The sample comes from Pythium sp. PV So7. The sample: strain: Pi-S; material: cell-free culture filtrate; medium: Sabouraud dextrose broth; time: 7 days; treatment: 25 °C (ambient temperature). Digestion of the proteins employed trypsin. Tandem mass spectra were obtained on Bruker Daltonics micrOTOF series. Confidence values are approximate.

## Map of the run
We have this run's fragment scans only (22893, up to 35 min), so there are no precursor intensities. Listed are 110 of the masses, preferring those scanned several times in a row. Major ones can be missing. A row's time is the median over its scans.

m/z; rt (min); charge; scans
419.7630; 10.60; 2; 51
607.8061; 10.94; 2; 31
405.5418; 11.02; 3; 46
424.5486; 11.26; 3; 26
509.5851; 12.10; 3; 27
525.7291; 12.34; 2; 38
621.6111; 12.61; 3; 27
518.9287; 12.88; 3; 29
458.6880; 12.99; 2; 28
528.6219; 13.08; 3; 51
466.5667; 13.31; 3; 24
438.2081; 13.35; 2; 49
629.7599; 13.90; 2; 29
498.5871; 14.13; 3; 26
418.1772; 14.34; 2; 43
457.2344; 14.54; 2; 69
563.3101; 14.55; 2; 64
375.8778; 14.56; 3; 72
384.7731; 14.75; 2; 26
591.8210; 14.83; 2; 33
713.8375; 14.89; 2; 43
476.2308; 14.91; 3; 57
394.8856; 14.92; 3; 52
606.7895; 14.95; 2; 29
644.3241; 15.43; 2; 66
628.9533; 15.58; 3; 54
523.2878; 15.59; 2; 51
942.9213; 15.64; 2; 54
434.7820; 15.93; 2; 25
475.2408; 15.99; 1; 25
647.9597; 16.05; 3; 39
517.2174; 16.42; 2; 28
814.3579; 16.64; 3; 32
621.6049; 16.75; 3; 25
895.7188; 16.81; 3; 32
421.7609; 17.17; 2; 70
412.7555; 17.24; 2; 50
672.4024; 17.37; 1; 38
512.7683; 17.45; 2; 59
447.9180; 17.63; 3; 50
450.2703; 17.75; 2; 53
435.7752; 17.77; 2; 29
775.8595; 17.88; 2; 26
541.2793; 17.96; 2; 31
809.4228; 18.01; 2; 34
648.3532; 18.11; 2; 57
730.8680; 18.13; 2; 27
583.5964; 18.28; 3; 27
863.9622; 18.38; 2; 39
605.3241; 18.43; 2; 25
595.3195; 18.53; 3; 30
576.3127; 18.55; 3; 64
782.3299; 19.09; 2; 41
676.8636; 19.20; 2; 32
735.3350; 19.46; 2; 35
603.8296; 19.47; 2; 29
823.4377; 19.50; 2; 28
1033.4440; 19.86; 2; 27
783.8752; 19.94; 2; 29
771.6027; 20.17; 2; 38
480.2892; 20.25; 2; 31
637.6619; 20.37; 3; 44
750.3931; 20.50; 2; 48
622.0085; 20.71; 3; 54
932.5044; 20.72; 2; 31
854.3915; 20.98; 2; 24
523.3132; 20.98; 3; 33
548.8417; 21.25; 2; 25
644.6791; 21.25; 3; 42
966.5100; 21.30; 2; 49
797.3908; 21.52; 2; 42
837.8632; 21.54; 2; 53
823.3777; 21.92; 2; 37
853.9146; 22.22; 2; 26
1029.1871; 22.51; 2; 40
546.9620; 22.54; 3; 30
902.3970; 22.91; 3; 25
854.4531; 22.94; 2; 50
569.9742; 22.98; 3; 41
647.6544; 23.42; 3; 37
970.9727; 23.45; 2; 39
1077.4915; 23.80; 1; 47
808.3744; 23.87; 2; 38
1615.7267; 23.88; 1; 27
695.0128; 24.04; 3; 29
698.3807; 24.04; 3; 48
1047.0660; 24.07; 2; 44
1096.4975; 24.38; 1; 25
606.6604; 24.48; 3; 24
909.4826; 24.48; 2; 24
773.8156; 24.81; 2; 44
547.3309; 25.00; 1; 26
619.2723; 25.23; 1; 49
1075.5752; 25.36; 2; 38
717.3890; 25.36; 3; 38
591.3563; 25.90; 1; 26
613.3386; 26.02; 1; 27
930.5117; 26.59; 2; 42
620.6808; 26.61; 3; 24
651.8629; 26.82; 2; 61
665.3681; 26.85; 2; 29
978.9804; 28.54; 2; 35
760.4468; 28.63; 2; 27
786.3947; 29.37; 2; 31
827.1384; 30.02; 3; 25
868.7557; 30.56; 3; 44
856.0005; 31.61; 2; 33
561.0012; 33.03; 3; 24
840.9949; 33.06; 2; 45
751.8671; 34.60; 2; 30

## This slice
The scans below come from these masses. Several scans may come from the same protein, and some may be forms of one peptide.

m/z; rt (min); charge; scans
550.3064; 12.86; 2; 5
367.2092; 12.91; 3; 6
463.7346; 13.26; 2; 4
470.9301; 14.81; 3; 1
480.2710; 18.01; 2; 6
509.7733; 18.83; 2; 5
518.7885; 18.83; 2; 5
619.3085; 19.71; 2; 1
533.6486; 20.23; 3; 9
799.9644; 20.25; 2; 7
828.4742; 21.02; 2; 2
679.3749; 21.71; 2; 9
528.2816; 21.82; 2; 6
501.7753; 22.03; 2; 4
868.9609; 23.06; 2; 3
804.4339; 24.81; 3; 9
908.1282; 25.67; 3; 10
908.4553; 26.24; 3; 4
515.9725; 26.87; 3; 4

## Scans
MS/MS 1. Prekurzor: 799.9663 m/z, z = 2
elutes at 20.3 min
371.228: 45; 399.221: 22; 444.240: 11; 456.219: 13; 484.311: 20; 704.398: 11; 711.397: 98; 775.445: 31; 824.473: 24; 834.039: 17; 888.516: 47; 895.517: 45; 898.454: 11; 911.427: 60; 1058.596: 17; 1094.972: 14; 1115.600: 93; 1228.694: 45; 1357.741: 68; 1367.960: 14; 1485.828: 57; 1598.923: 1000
Putative peptide: IKELGYALPAVAEPK
How sure: almost certain
Protein: Endoribonuclease L-PSP/chorismate mutase-like domain-containing protein (P43SY_005831, A0AAD5LQT4, Pythium insidiosum)
Assignments: {"444.240": "y4", "711.397": "y7", "824.473": "y8", "895.517": "y9", "1058.596": "y10", "1115.600": "y11", "1228.694": "y12", "1357.741": "y13", "1485.828": "y14", "371.228": "b3", "484.311": "b4", "704.398": "b6", "775.445": "b7", "888.516": "b8"}

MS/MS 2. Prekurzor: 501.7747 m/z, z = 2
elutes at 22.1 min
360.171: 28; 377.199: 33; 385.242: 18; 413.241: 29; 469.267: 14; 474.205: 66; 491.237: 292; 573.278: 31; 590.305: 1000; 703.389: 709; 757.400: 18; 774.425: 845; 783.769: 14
Putative peptide: DLAIVNAMR
How sure: almost certain
Protein: Alpha-amylase (Poli38472_006829, A0A8K1FDE6, Pythium oligandrum)
Assignments: {"377.199": "y3", "491.237": "y4", "590.305": "y5", "703.389": "y6", "774.425": "y7", "413.241": "b4", "360.171": "y3-NH3", "573.278": "y5-NH3", "757.400": "y7-NH3", "385.242": "a4"}

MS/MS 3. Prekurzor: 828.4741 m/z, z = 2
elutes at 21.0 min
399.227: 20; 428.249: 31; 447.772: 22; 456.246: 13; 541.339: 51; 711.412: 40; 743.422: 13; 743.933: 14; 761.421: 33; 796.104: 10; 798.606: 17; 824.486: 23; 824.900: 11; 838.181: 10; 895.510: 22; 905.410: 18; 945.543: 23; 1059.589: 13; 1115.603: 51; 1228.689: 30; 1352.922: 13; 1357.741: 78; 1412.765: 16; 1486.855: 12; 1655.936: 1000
Against scan 1, this peptide measures about 57.02 Da heavier. The peaks in common include scan 1's y7, y8, y9, y11, y12 and y13. Moved by the same mass: that scan's b3 to 428.249, b4 to 541.339, b6 to 761.421, b8 to 945.543.
Putative peptide: (cam)-IKELGYALPAVAEPK
How sure: more likely than not
Protein: Endoribonuclease L-PSP/chorismate mutase-like domain-containing protein (P43SY_005831, A0AAD5LQT4, Pythium insidiosum), if the peptide is right
Assignments: {"711.412": "y7", "824.486": "y8", "895.510": "y9", "1115.603": "y11", "1228.689": "y12", "1357.741": "y13", "743.422": "y14^2", "428.249": "b3", "541.339": "b4", "761.421": "b6", "945.543": "b8", "1412.765": "b13", "1655.936": "p"}

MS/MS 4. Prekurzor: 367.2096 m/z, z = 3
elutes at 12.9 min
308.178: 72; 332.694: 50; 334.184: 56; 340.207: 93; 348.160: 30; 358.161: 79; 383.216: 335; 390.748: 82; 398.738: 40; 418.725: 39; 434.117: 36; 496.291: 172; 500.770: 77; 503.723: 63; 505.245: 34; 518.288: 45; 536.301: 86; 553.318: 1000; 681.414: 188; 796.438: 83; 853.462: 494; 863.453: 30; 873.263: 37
Putative peptide: VFGDKGIHAR
How sure: almost certain
Protein: Endoribonuclease L-PSP/chorismate mutase-like domain-containing protein (P43SY_005831, A0AAD5LQT4, Pythium insidiosum)
Assignments: {"383.216": "y3", "496.291": "y4", "553.318": "y5", "681.414": "y6", "796.438": "y7", "853.462": "y8", "500.770": "y9^2", "334.184": "y9^3", "536.301": "y5-NH3", "332.694": "y6-NH3^2", "418.725": "b8-H2O^2"}

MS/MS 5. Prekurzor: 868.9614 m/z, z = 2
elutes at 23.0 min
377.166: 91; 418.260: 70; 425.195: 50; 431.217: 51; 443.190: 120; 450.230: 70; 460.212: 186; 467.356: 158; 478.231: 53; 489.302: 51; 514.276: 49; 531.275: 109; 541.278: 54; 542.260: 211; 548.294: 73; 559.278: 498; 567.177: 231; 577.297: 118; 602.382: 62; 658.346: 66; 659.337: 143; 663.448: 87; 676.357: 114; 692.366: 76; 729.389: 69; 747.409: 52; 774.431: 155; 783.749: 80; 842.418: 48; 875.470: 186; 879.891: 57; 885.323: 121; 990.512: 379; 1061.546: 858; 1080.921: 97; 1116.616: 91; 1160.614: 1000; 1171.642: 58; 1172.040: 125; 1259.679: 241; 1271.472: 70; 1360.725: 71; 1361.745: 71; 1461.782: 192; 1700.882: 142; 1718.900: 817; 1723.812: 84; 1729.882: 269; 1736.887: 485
Putative peptide: QFTTVVADTGDIASIAK
How sure: almost certain
Protein: Transaldolase (P43SY_006196, A0AAD5LJ04, Pythium insidiosum)
Assignments: {"418.260": "y4", "489.302": "y5", "602.382": "y6", "774.431": "y8", "875.470": "y9", "990.512": "y10", "1061.546": "y11", "531.275": "y11^2", "1160.614": "y12", "1259.679": "y13", "1360.725": "y14", "1461.782": "y15", "478.231": "b4", "577.297": "b5", "676.357": "b6", "747.409": "b7", "460.212": "b4-H2O", "559.278": "b5-H2O", "658.346": "b6-H2O", "659.337": "b6-NH3", "729.389": "b7-H2O", "450.230": "a4"}

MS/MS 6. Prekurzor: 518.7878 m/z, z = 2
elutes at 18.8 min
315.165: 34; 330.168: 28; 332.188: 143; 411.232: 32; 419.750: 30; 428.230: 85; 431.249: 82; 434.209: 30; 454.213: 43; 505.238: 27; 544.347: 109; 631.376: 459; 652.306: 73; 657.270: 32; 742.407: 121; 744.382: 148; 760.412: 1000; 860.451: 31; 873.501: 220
Putative peptide: YLESLVQGK
How sure: almost certain
Protein: Glutathione S-transferase (P43SY_012040, A0AAD5Q054, Pythium insidiosum)
Assignments: {"332.188": "y3", "544.347": "y5", "631.376": "y6", "760.412": "y7", "873.501": "y8", "315.165": "y3-NH3", "742.407": "y7-H2O"}

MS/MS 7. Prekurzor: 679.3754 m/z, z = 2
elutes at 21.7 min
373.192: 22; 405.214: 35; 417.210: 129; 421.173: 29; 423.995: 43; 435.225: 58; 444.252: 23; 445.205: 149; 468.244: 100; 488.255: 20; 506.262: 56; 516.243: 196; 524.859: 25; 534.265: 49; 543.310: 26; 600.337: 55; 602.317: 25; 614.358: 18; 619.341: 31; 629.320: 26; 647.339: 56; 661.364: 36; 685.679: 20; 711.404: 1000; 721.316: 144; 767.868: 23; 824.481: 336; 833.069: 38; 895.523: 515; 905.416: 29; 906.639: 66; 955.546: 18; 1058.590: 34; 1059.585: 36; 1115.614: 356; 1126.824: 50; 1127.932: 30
Against scan 1, this peptide measures about 241.18 Da lighter. Recurring here: scan 1's y7, y8, y9, y10 and y11. Moved by the same mass: scan 1's b7 to 534.265 (b5 here), b8 to 647.339 (b6 here).
Putative peptide: ELGYALPAVAEPK
How sure: almost certain
Protein: Endoribonuclease L-PSP/chorismate mutase-like domain-containing protein (P43SY_005831, A0AAD5LQT4, Pythium insidiosum)
Assignments: {"444.252": "y4", "543.310": "y5", "614.358": "y6", "711.404": "y7", "824.481": "y8", "895.523": "y9", "1058.590": "y10", "1115.614": "y11", "534.265": "b5", "647.339": "b6", "445.205": "b4-H2O", "516.243": "b5-H2O", "629.320": "b6-H2O", "506.262": "a5", "619.341": "a6", "405.214": "internal LGYA", "468.244": "internal PAVAE", "1059.585": "y10 M+1"}

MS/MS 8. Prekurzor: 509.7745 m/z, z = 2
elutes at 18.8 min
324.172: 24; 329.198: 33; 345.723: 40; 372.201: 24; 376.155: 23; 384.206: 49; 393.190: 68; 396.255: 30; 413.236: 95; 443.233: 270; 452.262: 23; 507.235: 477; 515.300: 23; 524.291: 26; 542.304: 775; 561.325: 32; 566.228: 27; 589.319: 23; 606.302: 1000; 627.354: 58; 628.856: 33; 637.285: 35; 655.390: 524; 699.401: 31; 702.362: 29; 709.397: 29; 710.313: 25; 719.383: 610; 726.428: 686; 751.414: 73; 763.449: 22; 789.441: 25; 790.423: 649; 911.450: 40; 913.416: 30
Relative to scan 2, this peptide measures about 16.00 Da heavier. Recurring here: that scan's b4. Shifted by that mass: that scan's y3 to 393.190, y4 to 507.235, y5 to 606.302, y6 to 719.383, y7 to 790.423.
Putative peptide: DLAIVNAM(ox)R
How sure: almost certain
Protein: Alpha-amylase (Poli38472_006829, A0A8K1FDE6, Pythium oligandrum)
Assignments: {"393.190": "y3", "507.235": "y4", "606.302": "y5", "719.383": "y6", "790.423": "y7", "452.262": "y8^2", "413.236": "b4", "443.233": "y4-CH4SO", "542.304": "y5-CH4SO", "655.390": "y6-CH4SO", "702.362": "y6-NH3", "726.428": "y7-CH4SO"}

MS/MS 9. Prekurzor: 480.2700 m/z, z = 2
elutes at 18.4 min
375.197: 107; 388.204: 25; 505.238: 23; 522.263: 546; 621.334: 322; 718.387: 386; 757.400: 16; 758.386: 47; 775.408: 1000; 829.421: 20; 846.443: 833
Putative peptide: IAGPVFAER
How sure: almost certain
Protein: Glutathione S-transferase (P43SY_012040, A0AAD5Q054, Pythium insidiosum)
Assignments: {"375.197": "y3", "522.263": "y4", "621.334": "y5", "718.387": "y6", "775.408": "y7", "388.204": "y7^2", "846.443": "y8", "505.238": "y4-NH3", "757.400": "y7-H2O", "758.386": "y7-NH3", "829.421": "y8-NH3"}

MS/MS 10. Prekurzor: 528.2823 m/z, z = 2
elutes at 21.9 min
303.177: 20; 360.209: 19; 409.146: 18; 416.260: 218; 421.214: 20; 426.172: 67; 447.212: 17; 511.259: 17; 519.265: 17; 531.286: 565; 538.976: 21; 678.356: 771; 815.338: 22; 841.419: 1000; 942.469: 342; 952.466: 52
Putative peptide: LTYFDIAGR
How sure: almost certain
Protein: Glutathione S-transferase (P43SY_012040, A0AAD5Q054, Pythium insidiosum)
Assignments: {"303.177": "y3", "416.260": "y4", "531.286": "y5", "678.356": "y6", "841.419": "y7", "421.214": "y7^2", "942.469": "y8"}

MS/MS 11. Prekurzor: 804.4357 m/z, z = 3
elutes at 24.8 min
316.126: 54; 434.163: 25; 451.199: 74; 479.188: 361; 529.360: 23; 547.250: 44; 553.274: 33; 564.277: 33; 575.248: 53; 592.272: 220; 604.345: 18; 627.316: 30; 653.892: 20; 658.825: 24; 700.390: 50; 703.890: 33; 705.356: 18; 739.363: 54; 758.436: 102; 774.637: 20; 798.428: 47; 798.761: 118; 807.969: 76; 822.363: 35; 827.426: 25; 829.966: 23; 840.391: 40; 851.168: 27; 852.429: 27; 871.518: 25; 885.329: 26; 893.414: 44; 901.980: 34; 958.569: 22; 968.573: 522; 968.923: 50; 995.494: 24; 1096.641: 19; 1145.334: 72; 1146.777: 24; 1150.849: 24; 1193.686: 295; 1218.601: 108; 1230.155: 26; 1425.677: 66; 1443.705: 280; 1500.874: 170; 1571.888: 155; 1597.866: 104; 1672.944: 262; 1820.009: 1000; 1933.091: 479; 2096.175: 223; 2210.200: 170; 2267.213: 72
Putative peptide: (cam)-SGNYIFTAGHLPQPIGGDLIVGK
How sure: more likely than not
Protein: Endoribonuclease L-PSP/chorismate mutase-like domain-containing protein (P43SY_005831, A0AAD5LQT4, Pythium insidiosum), if the peptide is right
Assignments: {"758.436": "y8", "871.518": "y9", "968.573": "y10", "1096.641": "y11", "1193.686": "y12", "653.892": "y13^2", "1500.874": "y15", "1571.888": "y16", "1672.944": "y17", "1820.009": "y18", "1933.091": "y19", "2096.175": "y20", "2210.200": "y21", "2267.213": "y22", "316.126": "b3", "479.188": "b4", "592.272": "b5", "840.391": "b7", "1218.601": "b11", "1443.705": "b13", "827.426": "b15^2", "901.980": "y18-NH3^2", "575.248": "b5-NH3", "893.414": "b8-H2O", "1425.677": "b13-H2O", "564.277": "a5", "798.428": "p-H2O^3", "798.761": "p-NH3^3"}

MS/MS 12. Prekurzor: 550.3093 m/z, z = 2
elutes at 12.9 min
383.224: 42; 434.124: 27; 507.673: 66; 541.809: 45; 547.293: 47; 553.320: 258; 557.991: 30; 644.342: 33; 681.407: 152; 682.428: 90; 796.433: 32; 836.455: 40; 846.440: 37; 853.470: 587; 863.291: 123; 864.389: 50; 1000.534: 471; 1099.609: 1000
The same neutral mass as scan 4, in a different charge state and at about the same time. The peaks in common include scan 4's y5, y6, y7 and y8.
Putative peptide: VFGDKGIHAR
How sure: almost certain
Protein: Endoribonuclease L-PSP/chorismate mutase-like domain-containing protein (P43SY_005831, A0AAD5LQT4, Pythium insidiosum)
Assignments: {"553.320": "y5", "681.407": "y6", "796.433": "y7", "853.470": "y8", "1000.534": "y9", "547.293": "b5", "836.455": "b8-H2O", "1099.609": "p"}

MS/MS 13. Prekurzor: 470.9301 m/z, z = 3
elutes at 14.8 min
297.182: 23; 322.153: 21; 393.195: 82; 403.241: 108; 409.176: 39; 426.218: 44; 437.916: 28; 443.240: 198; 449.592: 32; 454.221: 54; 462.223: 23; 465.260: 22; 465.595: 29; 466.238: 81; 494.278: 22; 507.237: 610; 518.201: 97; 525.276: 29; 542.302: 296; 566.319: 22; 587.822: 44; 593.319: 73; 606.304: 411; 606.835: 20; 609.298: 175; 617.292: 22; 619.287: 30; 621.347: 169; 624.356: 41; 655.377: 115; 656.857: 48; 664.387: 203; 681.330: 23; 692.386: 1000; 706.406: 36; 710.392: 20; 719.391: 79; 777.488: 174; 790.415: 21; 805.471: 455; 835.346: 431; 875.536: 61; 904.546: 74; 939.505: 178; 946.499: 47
Relative to scan 8, this peptide measures about 392.23 Da heavier. Recurring here: scan 8's y3, y4, y5, y6 and y7. Moved by the same mass: that scan's b4 to 805.471 (b7 here).
Putative peptide: VHRDLAIVNAM(ox)R
How sure: almost certain
Protein: Alpha-amylase (Poli38472_006829, A0A8K1FDE6, Pythium oligandrum)
Assignments: {"322.153": "y2", "393.195": "y3", "507.237": "y4", "606.304": "y5", "719.391": "y6", "790.415": "y7", "587.822": "y10^2", "621.347": "b5", "692.386": "b6", "805.471": "b7", "403.241": "b7^2", "904.546": "b8", "443.240": "y4-CH4SO", "664.387": "a6", "449.592": "p-CH4SO^3"}

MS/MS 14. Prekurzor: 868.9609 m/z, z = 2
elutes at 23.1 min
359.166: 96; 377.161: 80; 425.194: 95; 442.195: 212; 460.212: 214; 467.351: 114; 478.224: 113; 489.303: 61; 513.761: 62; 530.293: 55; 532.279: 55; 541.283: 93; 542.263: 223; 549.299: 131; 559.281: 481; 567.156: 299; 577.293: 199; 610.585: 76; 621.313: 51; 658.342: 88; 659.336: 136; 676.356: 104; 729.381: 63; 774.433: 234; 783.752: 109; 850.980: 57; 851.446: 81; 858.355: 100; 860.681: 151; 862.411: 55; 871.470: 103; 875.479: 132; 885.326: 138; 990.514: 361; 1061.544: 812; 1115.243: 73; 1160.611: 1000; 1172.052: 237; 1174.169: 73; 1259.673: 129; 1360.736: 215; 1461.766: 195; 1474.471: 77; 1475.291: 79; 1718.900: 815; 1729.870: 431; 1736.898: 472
The same precursor as scan 5 and at about the same time. Shared peaks include that scan's y8, y9, y10, y11, y12, y13, y14 and y15.
Putative peptide: QFTTVVADTGDIASIAK
How sure: almost certain
Protein: Transaldolase (P43SY_006196, A0AAD5LJ04, Pythium insidiosum)
Assignments: {"489.303": "y5", "774.433": "y8", "875.479": "y9", "990.514": "y10", "1061.544": "y11", "1160.611": "y12", "1259.673": "y13", "1360.736": "y14", "1461.766": "y15", "478.224": "b4", "577.293": "b5", "676.356": "b6", "359.166": "b3-H2O", "460.212": "b4-H2O", "559.281": "b5-H2O", "659.336": "b6-NH3", "729.381": "b7-H2O", "549.299": "a5", "1736.898": "p"}

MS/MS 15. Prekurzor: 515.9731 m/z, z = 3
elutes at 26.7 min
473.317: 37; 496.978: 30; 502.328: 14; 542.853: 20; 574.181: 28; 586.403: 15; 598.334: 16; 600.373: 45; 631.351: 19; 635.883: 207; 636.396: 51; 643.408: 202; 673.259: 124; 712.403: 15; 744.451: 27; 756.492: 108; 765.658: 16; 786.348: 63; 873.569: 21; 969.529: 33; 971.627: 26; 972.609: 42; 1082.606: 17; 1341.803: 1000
Putative peptide: GFAADIVKLEEILK
How sure: almost certain
Protein: Transaldolase (P43SY_006196, A0AAD5LJ04, Pythium insidiosum)
Assignments: {"502.328": "y4", "744.451": "y6", "971.627": "y8", "542.853": "y9^2", "600.373": "y10^2", "635.883": "y11^2", "1341.803": "y12"}

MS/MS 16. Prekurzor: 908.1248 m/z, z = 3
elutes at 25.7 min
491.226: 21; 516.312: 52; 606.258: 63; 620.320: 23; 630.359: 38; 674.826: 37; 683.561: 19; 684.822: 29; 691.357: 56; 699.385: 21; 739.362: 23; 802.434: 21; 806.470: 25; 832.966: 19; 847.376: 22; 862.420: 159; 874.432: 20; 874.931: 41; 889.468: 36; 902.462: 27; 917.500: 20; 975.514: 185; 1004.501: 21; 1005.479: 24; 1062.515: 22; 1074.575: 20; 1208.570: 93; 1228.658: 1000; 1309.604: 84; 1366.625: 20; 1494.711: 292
Putative peptide: LVGFVNC(cam)VDGFTGQPGVINGASDTIGK
How sure: almost certain
Protein: Endoribonuclease L-PSP/chorismate mutase-like domain-containing protein (P43SY_005831, A0AAD5LQT4, Pythium insidiosum)
Assignments: {"620.320": "y6", "691.357": "y7", "862.420": "y9", "975.514": "y10", "1074.575": "y11", "1228.658": "y13", "516.312": "b5", "630.359": "b6", "889.468": "b8", "1004.501": "b9", "1208.570": "b11", "1309.604": "b12", "1366.625": "b13", "1494.711": "b14", "902.462": "p-NH3^3"}

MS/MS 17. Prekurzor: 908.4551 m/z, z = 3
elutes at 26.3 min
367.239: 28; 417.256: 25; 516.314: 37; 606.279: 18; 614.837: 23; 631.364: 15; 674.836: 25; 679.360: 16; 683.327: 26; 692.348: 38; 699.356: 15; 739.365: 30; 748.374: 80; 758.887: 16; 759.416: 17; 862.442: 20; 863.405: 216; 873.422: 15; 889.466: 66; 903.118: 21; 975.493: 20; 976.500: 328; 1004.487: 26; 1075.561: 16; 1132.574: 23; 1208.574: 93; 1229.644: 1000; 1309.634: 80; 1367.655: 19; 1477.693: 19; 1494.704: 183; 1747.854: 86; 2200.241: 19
Against scan 16, this peptide measures about 0.99 Da heavier. Recurring here: that scan's b5, b8, b9, b11 and b14. Moved by the same mass: scan 16's y9 to 863.405, y10 to 976.500, y11 to 1075.561, y13 to 1229.644.
Putative peptide: LVGFVNC(cam)VDGFTGQPGVIN(deam)GASDTIGK
How sure: highly likely
Protein: Endoribonuclease L-PSP/chorismate mutase-like domain-containing protein (P43SY_005831, A0AAD5LQT4, Pythium insidiosum)
Assignments: {"748.374": "y8", "863.405": "y9", "976.500": "y10", "1075.561": "y11", "1132.574": "y12", "1229.644": "y13", "679.360": "y14^2", "417.256": "b4", "516.314": "b5", "889.466": "b8", "1004.487": "b9", "1208.574": "b11", "1309.634": "b12", "1494.704": "b14", "1747.854": "b17", "699.356": "y15-NH3^2", "1477.693": "b14-NH3"}

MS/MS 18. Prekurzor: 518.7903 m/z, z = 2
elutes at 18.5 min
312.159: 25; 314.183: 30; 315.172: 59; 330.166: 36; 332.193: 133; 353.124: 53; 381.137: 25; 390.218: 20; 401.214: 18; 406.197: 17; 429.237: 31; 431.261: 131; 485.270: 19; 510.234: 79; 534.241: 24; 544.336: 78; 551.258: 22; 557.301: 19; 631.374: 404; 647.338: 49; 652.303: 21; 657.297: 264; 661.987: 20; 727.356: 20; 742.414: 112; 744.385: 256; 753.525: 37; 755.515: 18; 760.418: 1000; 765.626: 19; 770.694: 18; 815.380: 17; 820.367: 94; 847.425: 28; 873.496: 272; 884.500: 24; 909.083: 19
Same precursor as scan 6 and at about the same time. Shared peaks include scan 6's y3, y5, y6, y7 and y8.
Putative peptide: YLESLVQGK
How sure: almost certain
Protein: Glutathione S-transferase (P43SY_012040, A0AAD5Q054, Pythium insidiosum)
Assignments: {"332.193": "y3", "431.261": "y4", "544.336": "y5", "631.374": "y6", "760.418": "y7", "873.496": "y8", "406.197": "b3", "314.183": "y3-H2O", "742.414": "y7-H2O", "330.166": "internal LES"}

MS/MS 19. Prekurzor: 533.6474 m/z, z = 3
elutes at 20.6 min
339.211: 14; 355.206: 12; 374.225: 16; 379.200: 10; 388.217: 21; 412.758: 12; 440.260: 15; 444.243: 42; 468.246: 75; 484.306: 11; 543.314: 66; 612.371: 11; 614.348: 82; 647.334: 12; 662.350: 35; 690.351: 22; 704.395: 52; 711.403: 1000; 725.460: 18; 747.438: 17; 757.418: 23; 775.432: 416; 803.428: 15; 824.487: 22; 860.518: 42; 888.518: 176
The same neutral mass as scan 1, in a different charge state and at about the same time. The peaks in common include that scan's b4, b6, b7, b8, y4, y7 and y8.
Putative peptide: IKELGYALPAVAEPK
How sure: almost certain
Protein: Endoribonuclease L-PSP/chorismate mutase-like domain-containing protein (P43SY_005831, A0AAD5LQT4, Pythium insidiosum)
Assignments: {"444.243": "y4", "543.314": "y5", "614.348": "y6", "711.403": "y7", "824.487": "y8", "484.306": "b4", "704.395": "b6", "775.432": "b7", "388.217": "b7^2", "888.518": "b8", "757.418": "b7-H2O", "747.438": "a7", "860.518": "a8", "468.246": "internal PAVAE"}

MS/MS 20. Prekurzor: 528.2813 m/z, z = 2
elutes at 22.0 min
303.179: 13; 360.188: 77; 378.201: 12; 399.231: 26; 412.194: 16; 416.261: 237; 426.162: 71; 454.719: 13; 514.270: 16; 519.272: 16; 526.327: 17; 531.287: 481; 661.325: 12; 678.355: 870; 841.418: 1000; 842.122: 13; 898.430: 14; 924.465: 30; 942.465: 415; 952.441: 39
The same precursor as scan 10 and at about the same time. Shared peaks include scan 10's y3, y4, y5, y6, y7 and y8.
Putative peptide: LTYFDIAGR
How sure: almost certain
Protein: Glutathione S-transferase (P43SY_012040, A0AAD5Q054, Pythium insidiosum)
Assignments: {"303.179": "y3", "416.261": "y4", "531.287": "y5", "678.355": "y6", "841.418": "y7", "942.465": "y8", "378.201": "b3", "399.231": "y4-NH3", "661.325": "y6-NH3", "360.188": "b3-H2O", "519.272": "p-H2O^2", "426.162": "internal YFD"}

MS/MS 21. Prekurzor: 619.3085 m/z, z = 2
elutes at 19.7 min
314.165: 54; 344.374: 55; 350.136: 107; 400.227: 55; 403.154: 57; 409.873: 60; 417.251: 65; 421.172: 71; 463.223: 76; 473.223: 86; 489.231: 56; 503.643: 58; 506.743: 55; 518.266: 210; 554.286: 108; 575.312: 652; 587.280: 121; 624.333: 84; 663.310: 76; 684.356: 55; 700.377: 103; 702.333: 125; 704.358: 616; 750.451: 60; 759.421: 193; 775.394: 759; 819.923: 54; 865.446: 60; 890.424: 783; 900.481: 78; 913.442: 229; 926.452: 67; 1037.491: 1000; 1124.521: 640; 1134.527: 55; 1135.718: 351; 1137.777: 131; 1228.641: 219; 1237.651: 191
Putative peptide: LSFDAEGTIER
How sure: almost certain
Protein: Transaldolase (P43SY_006196, A0AAD5LJ04, Pythium insidiosum)
Assignments: {"417.251": "y3", "575.312": "y5", "704.358": "y6", "775.394": "y7", "890.424": "y8", "1037.491": "y9", "1124.521": "y10", "463.223": "b4", "350.136": "internal SFD", "421.172": "internal SFDA"}

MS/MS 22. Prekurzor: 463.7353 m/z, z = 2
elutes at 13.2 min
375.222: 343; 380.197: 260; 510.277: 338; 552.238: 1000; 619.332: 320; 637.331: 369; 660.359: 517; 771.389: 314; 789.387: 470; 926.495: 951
Putative peptide: HELGDLDK
How sure: almost certain
Protein: Endoribonuclease L-PSP/chorismate mutase-like domain-containing protein (P43SY_005831, A0AAD5LQT4, Pythium insidiosum)
Assignments: {"375.222": "y3", "660.359": "y6", "789.387": "y7", "380.197": "b3", "552.238": "b5", "771.389": "y7-H2O"}

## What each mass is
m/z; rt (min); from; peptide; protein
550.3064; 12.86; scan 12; VFGDKGIHAR; Endoribonuclease L-PSP/chorismate mutase-like domain-containing protein (A0AAD5LQT4)
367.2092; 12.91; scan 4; VFGDKGIHAR; Endoribonuclease L-PSP/chorismate mutase-like domain-containing protein (A0AAD5LQT4)
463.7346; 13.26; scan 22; HELGDLDK; Endoribonuclease L-PSP/chorismate mutase-like domain-containing protein (A0AAD5LQT4)
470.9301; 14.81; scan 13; VHRDLAIVNAM(ox)R; Alpha-amylase (A0A8K1FDE6)
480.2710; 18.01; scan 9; IAGPVFAER; Glutathione S-transferase (A0AAD5Q054)
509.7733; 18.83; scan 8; DLAIVNAM(ox)R; Alpha-amylase (A0A8K1FDE6)
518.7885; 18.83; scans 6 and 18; YLESLVQGK; Glutathione S-transferase (A0AAD5Q054)
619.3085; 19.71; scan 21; LSFDAEGTIER; Transaldolase (A0AAD5LJ04)
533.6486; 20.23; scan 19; IKELGYALPAVAEPK; Endoribonuclease L-PSP/chorismate mutase-like domain-containing protein (A0AAD5LQT4)
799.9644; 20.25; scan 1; IKELGYALPAVAEPK; Endoribonuclease L-PSP/chorismate mutase-like domain-containing protein (A0AAD5LQT4)
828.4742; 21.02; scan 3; (cam)-IKELGYALPAVAEPK (uncertain); Endoribonuclease L-PSP/chorismate mutase-like domain-containing protein (A0AAD5LQT4), if the peptide is right
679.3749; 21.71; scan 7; ELGYALPAVAEPK; Endoribonuclease L-PSP/chorismate mutase-like domain-containing protein (A0AAD5LQT4)
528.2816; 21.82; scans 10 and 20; LTYFDIAGR; Glutathione S-transferase (A0AAD5Q054)
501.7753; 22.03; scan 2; DLAIVNAMR; Alpha-amylase (A0A8K1FDE6)
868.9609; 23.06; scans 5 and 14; QFTTVVADTGDIASIAK; Transaldolase (A0AAD5LJ04)
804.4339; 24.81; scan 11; (cam)-SGNYIFTAGHLPQPIGGDLIVGK (uncertain); Endoribonuclease L-PSP/chorismate mutase-like domain-containing protein (A0AAD5LQT4), if the peptide is right
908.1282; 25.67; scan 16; LVGFVNC(cam)VDGFTGQPGVINGASDTIGK; Endoribonuclease L-PSP/chorismate mutase-like domain-containing protein (A0AAD5LQT4)
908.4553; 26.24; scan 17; LVGFVNC(cam)VDGFTGQPGVIN(deam)GASDTIGK; Endoribonuclease L-PSP/chorismate mutase-like domain-containing protein (A0AAD5LQT4)
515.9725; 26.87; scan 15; GFAADIVKLEEILK; Transaldolase (A0AAD5LJ04)

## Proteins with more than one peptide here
- Scans 1, 4, 7, 12, 16, 17, 19 and 22: 5 peptides of Endoribonuclease L-PSP/chorismate mutase-like domain-containing protein (P43SY_005831, A0AAD5LQT4, Pythium insidiosum). These scans cover residues 24-38, 96-103 and 110-146 of its 170 residues. Scans 3 and 11 may belong here too.
- Scans 2, 8 and 13: 2 peptides of Alpha-amylase (Poli38472_006829, A0A8K1FDE6, Pythium oligandrum). These scans cover residues 722-733 of its 752 residues.
- Scans 5, 14, 15 and 21: 3 peptides of Transaldolase (P43SY_006196, A0AAD5LJ04, Pythium insidiosum). These scans cover residues 20-36, 113-123 and 316-329 of its 334 residues.
- Scans 6, 9, 10, 18 and 20: 3 peptides of Glutathione S-transferase (P43SY_012040, A0AAD5Q054, Pythium insidiosum). These scans cover residues 6-14, 34-42 and 133-141 of its 199 residues.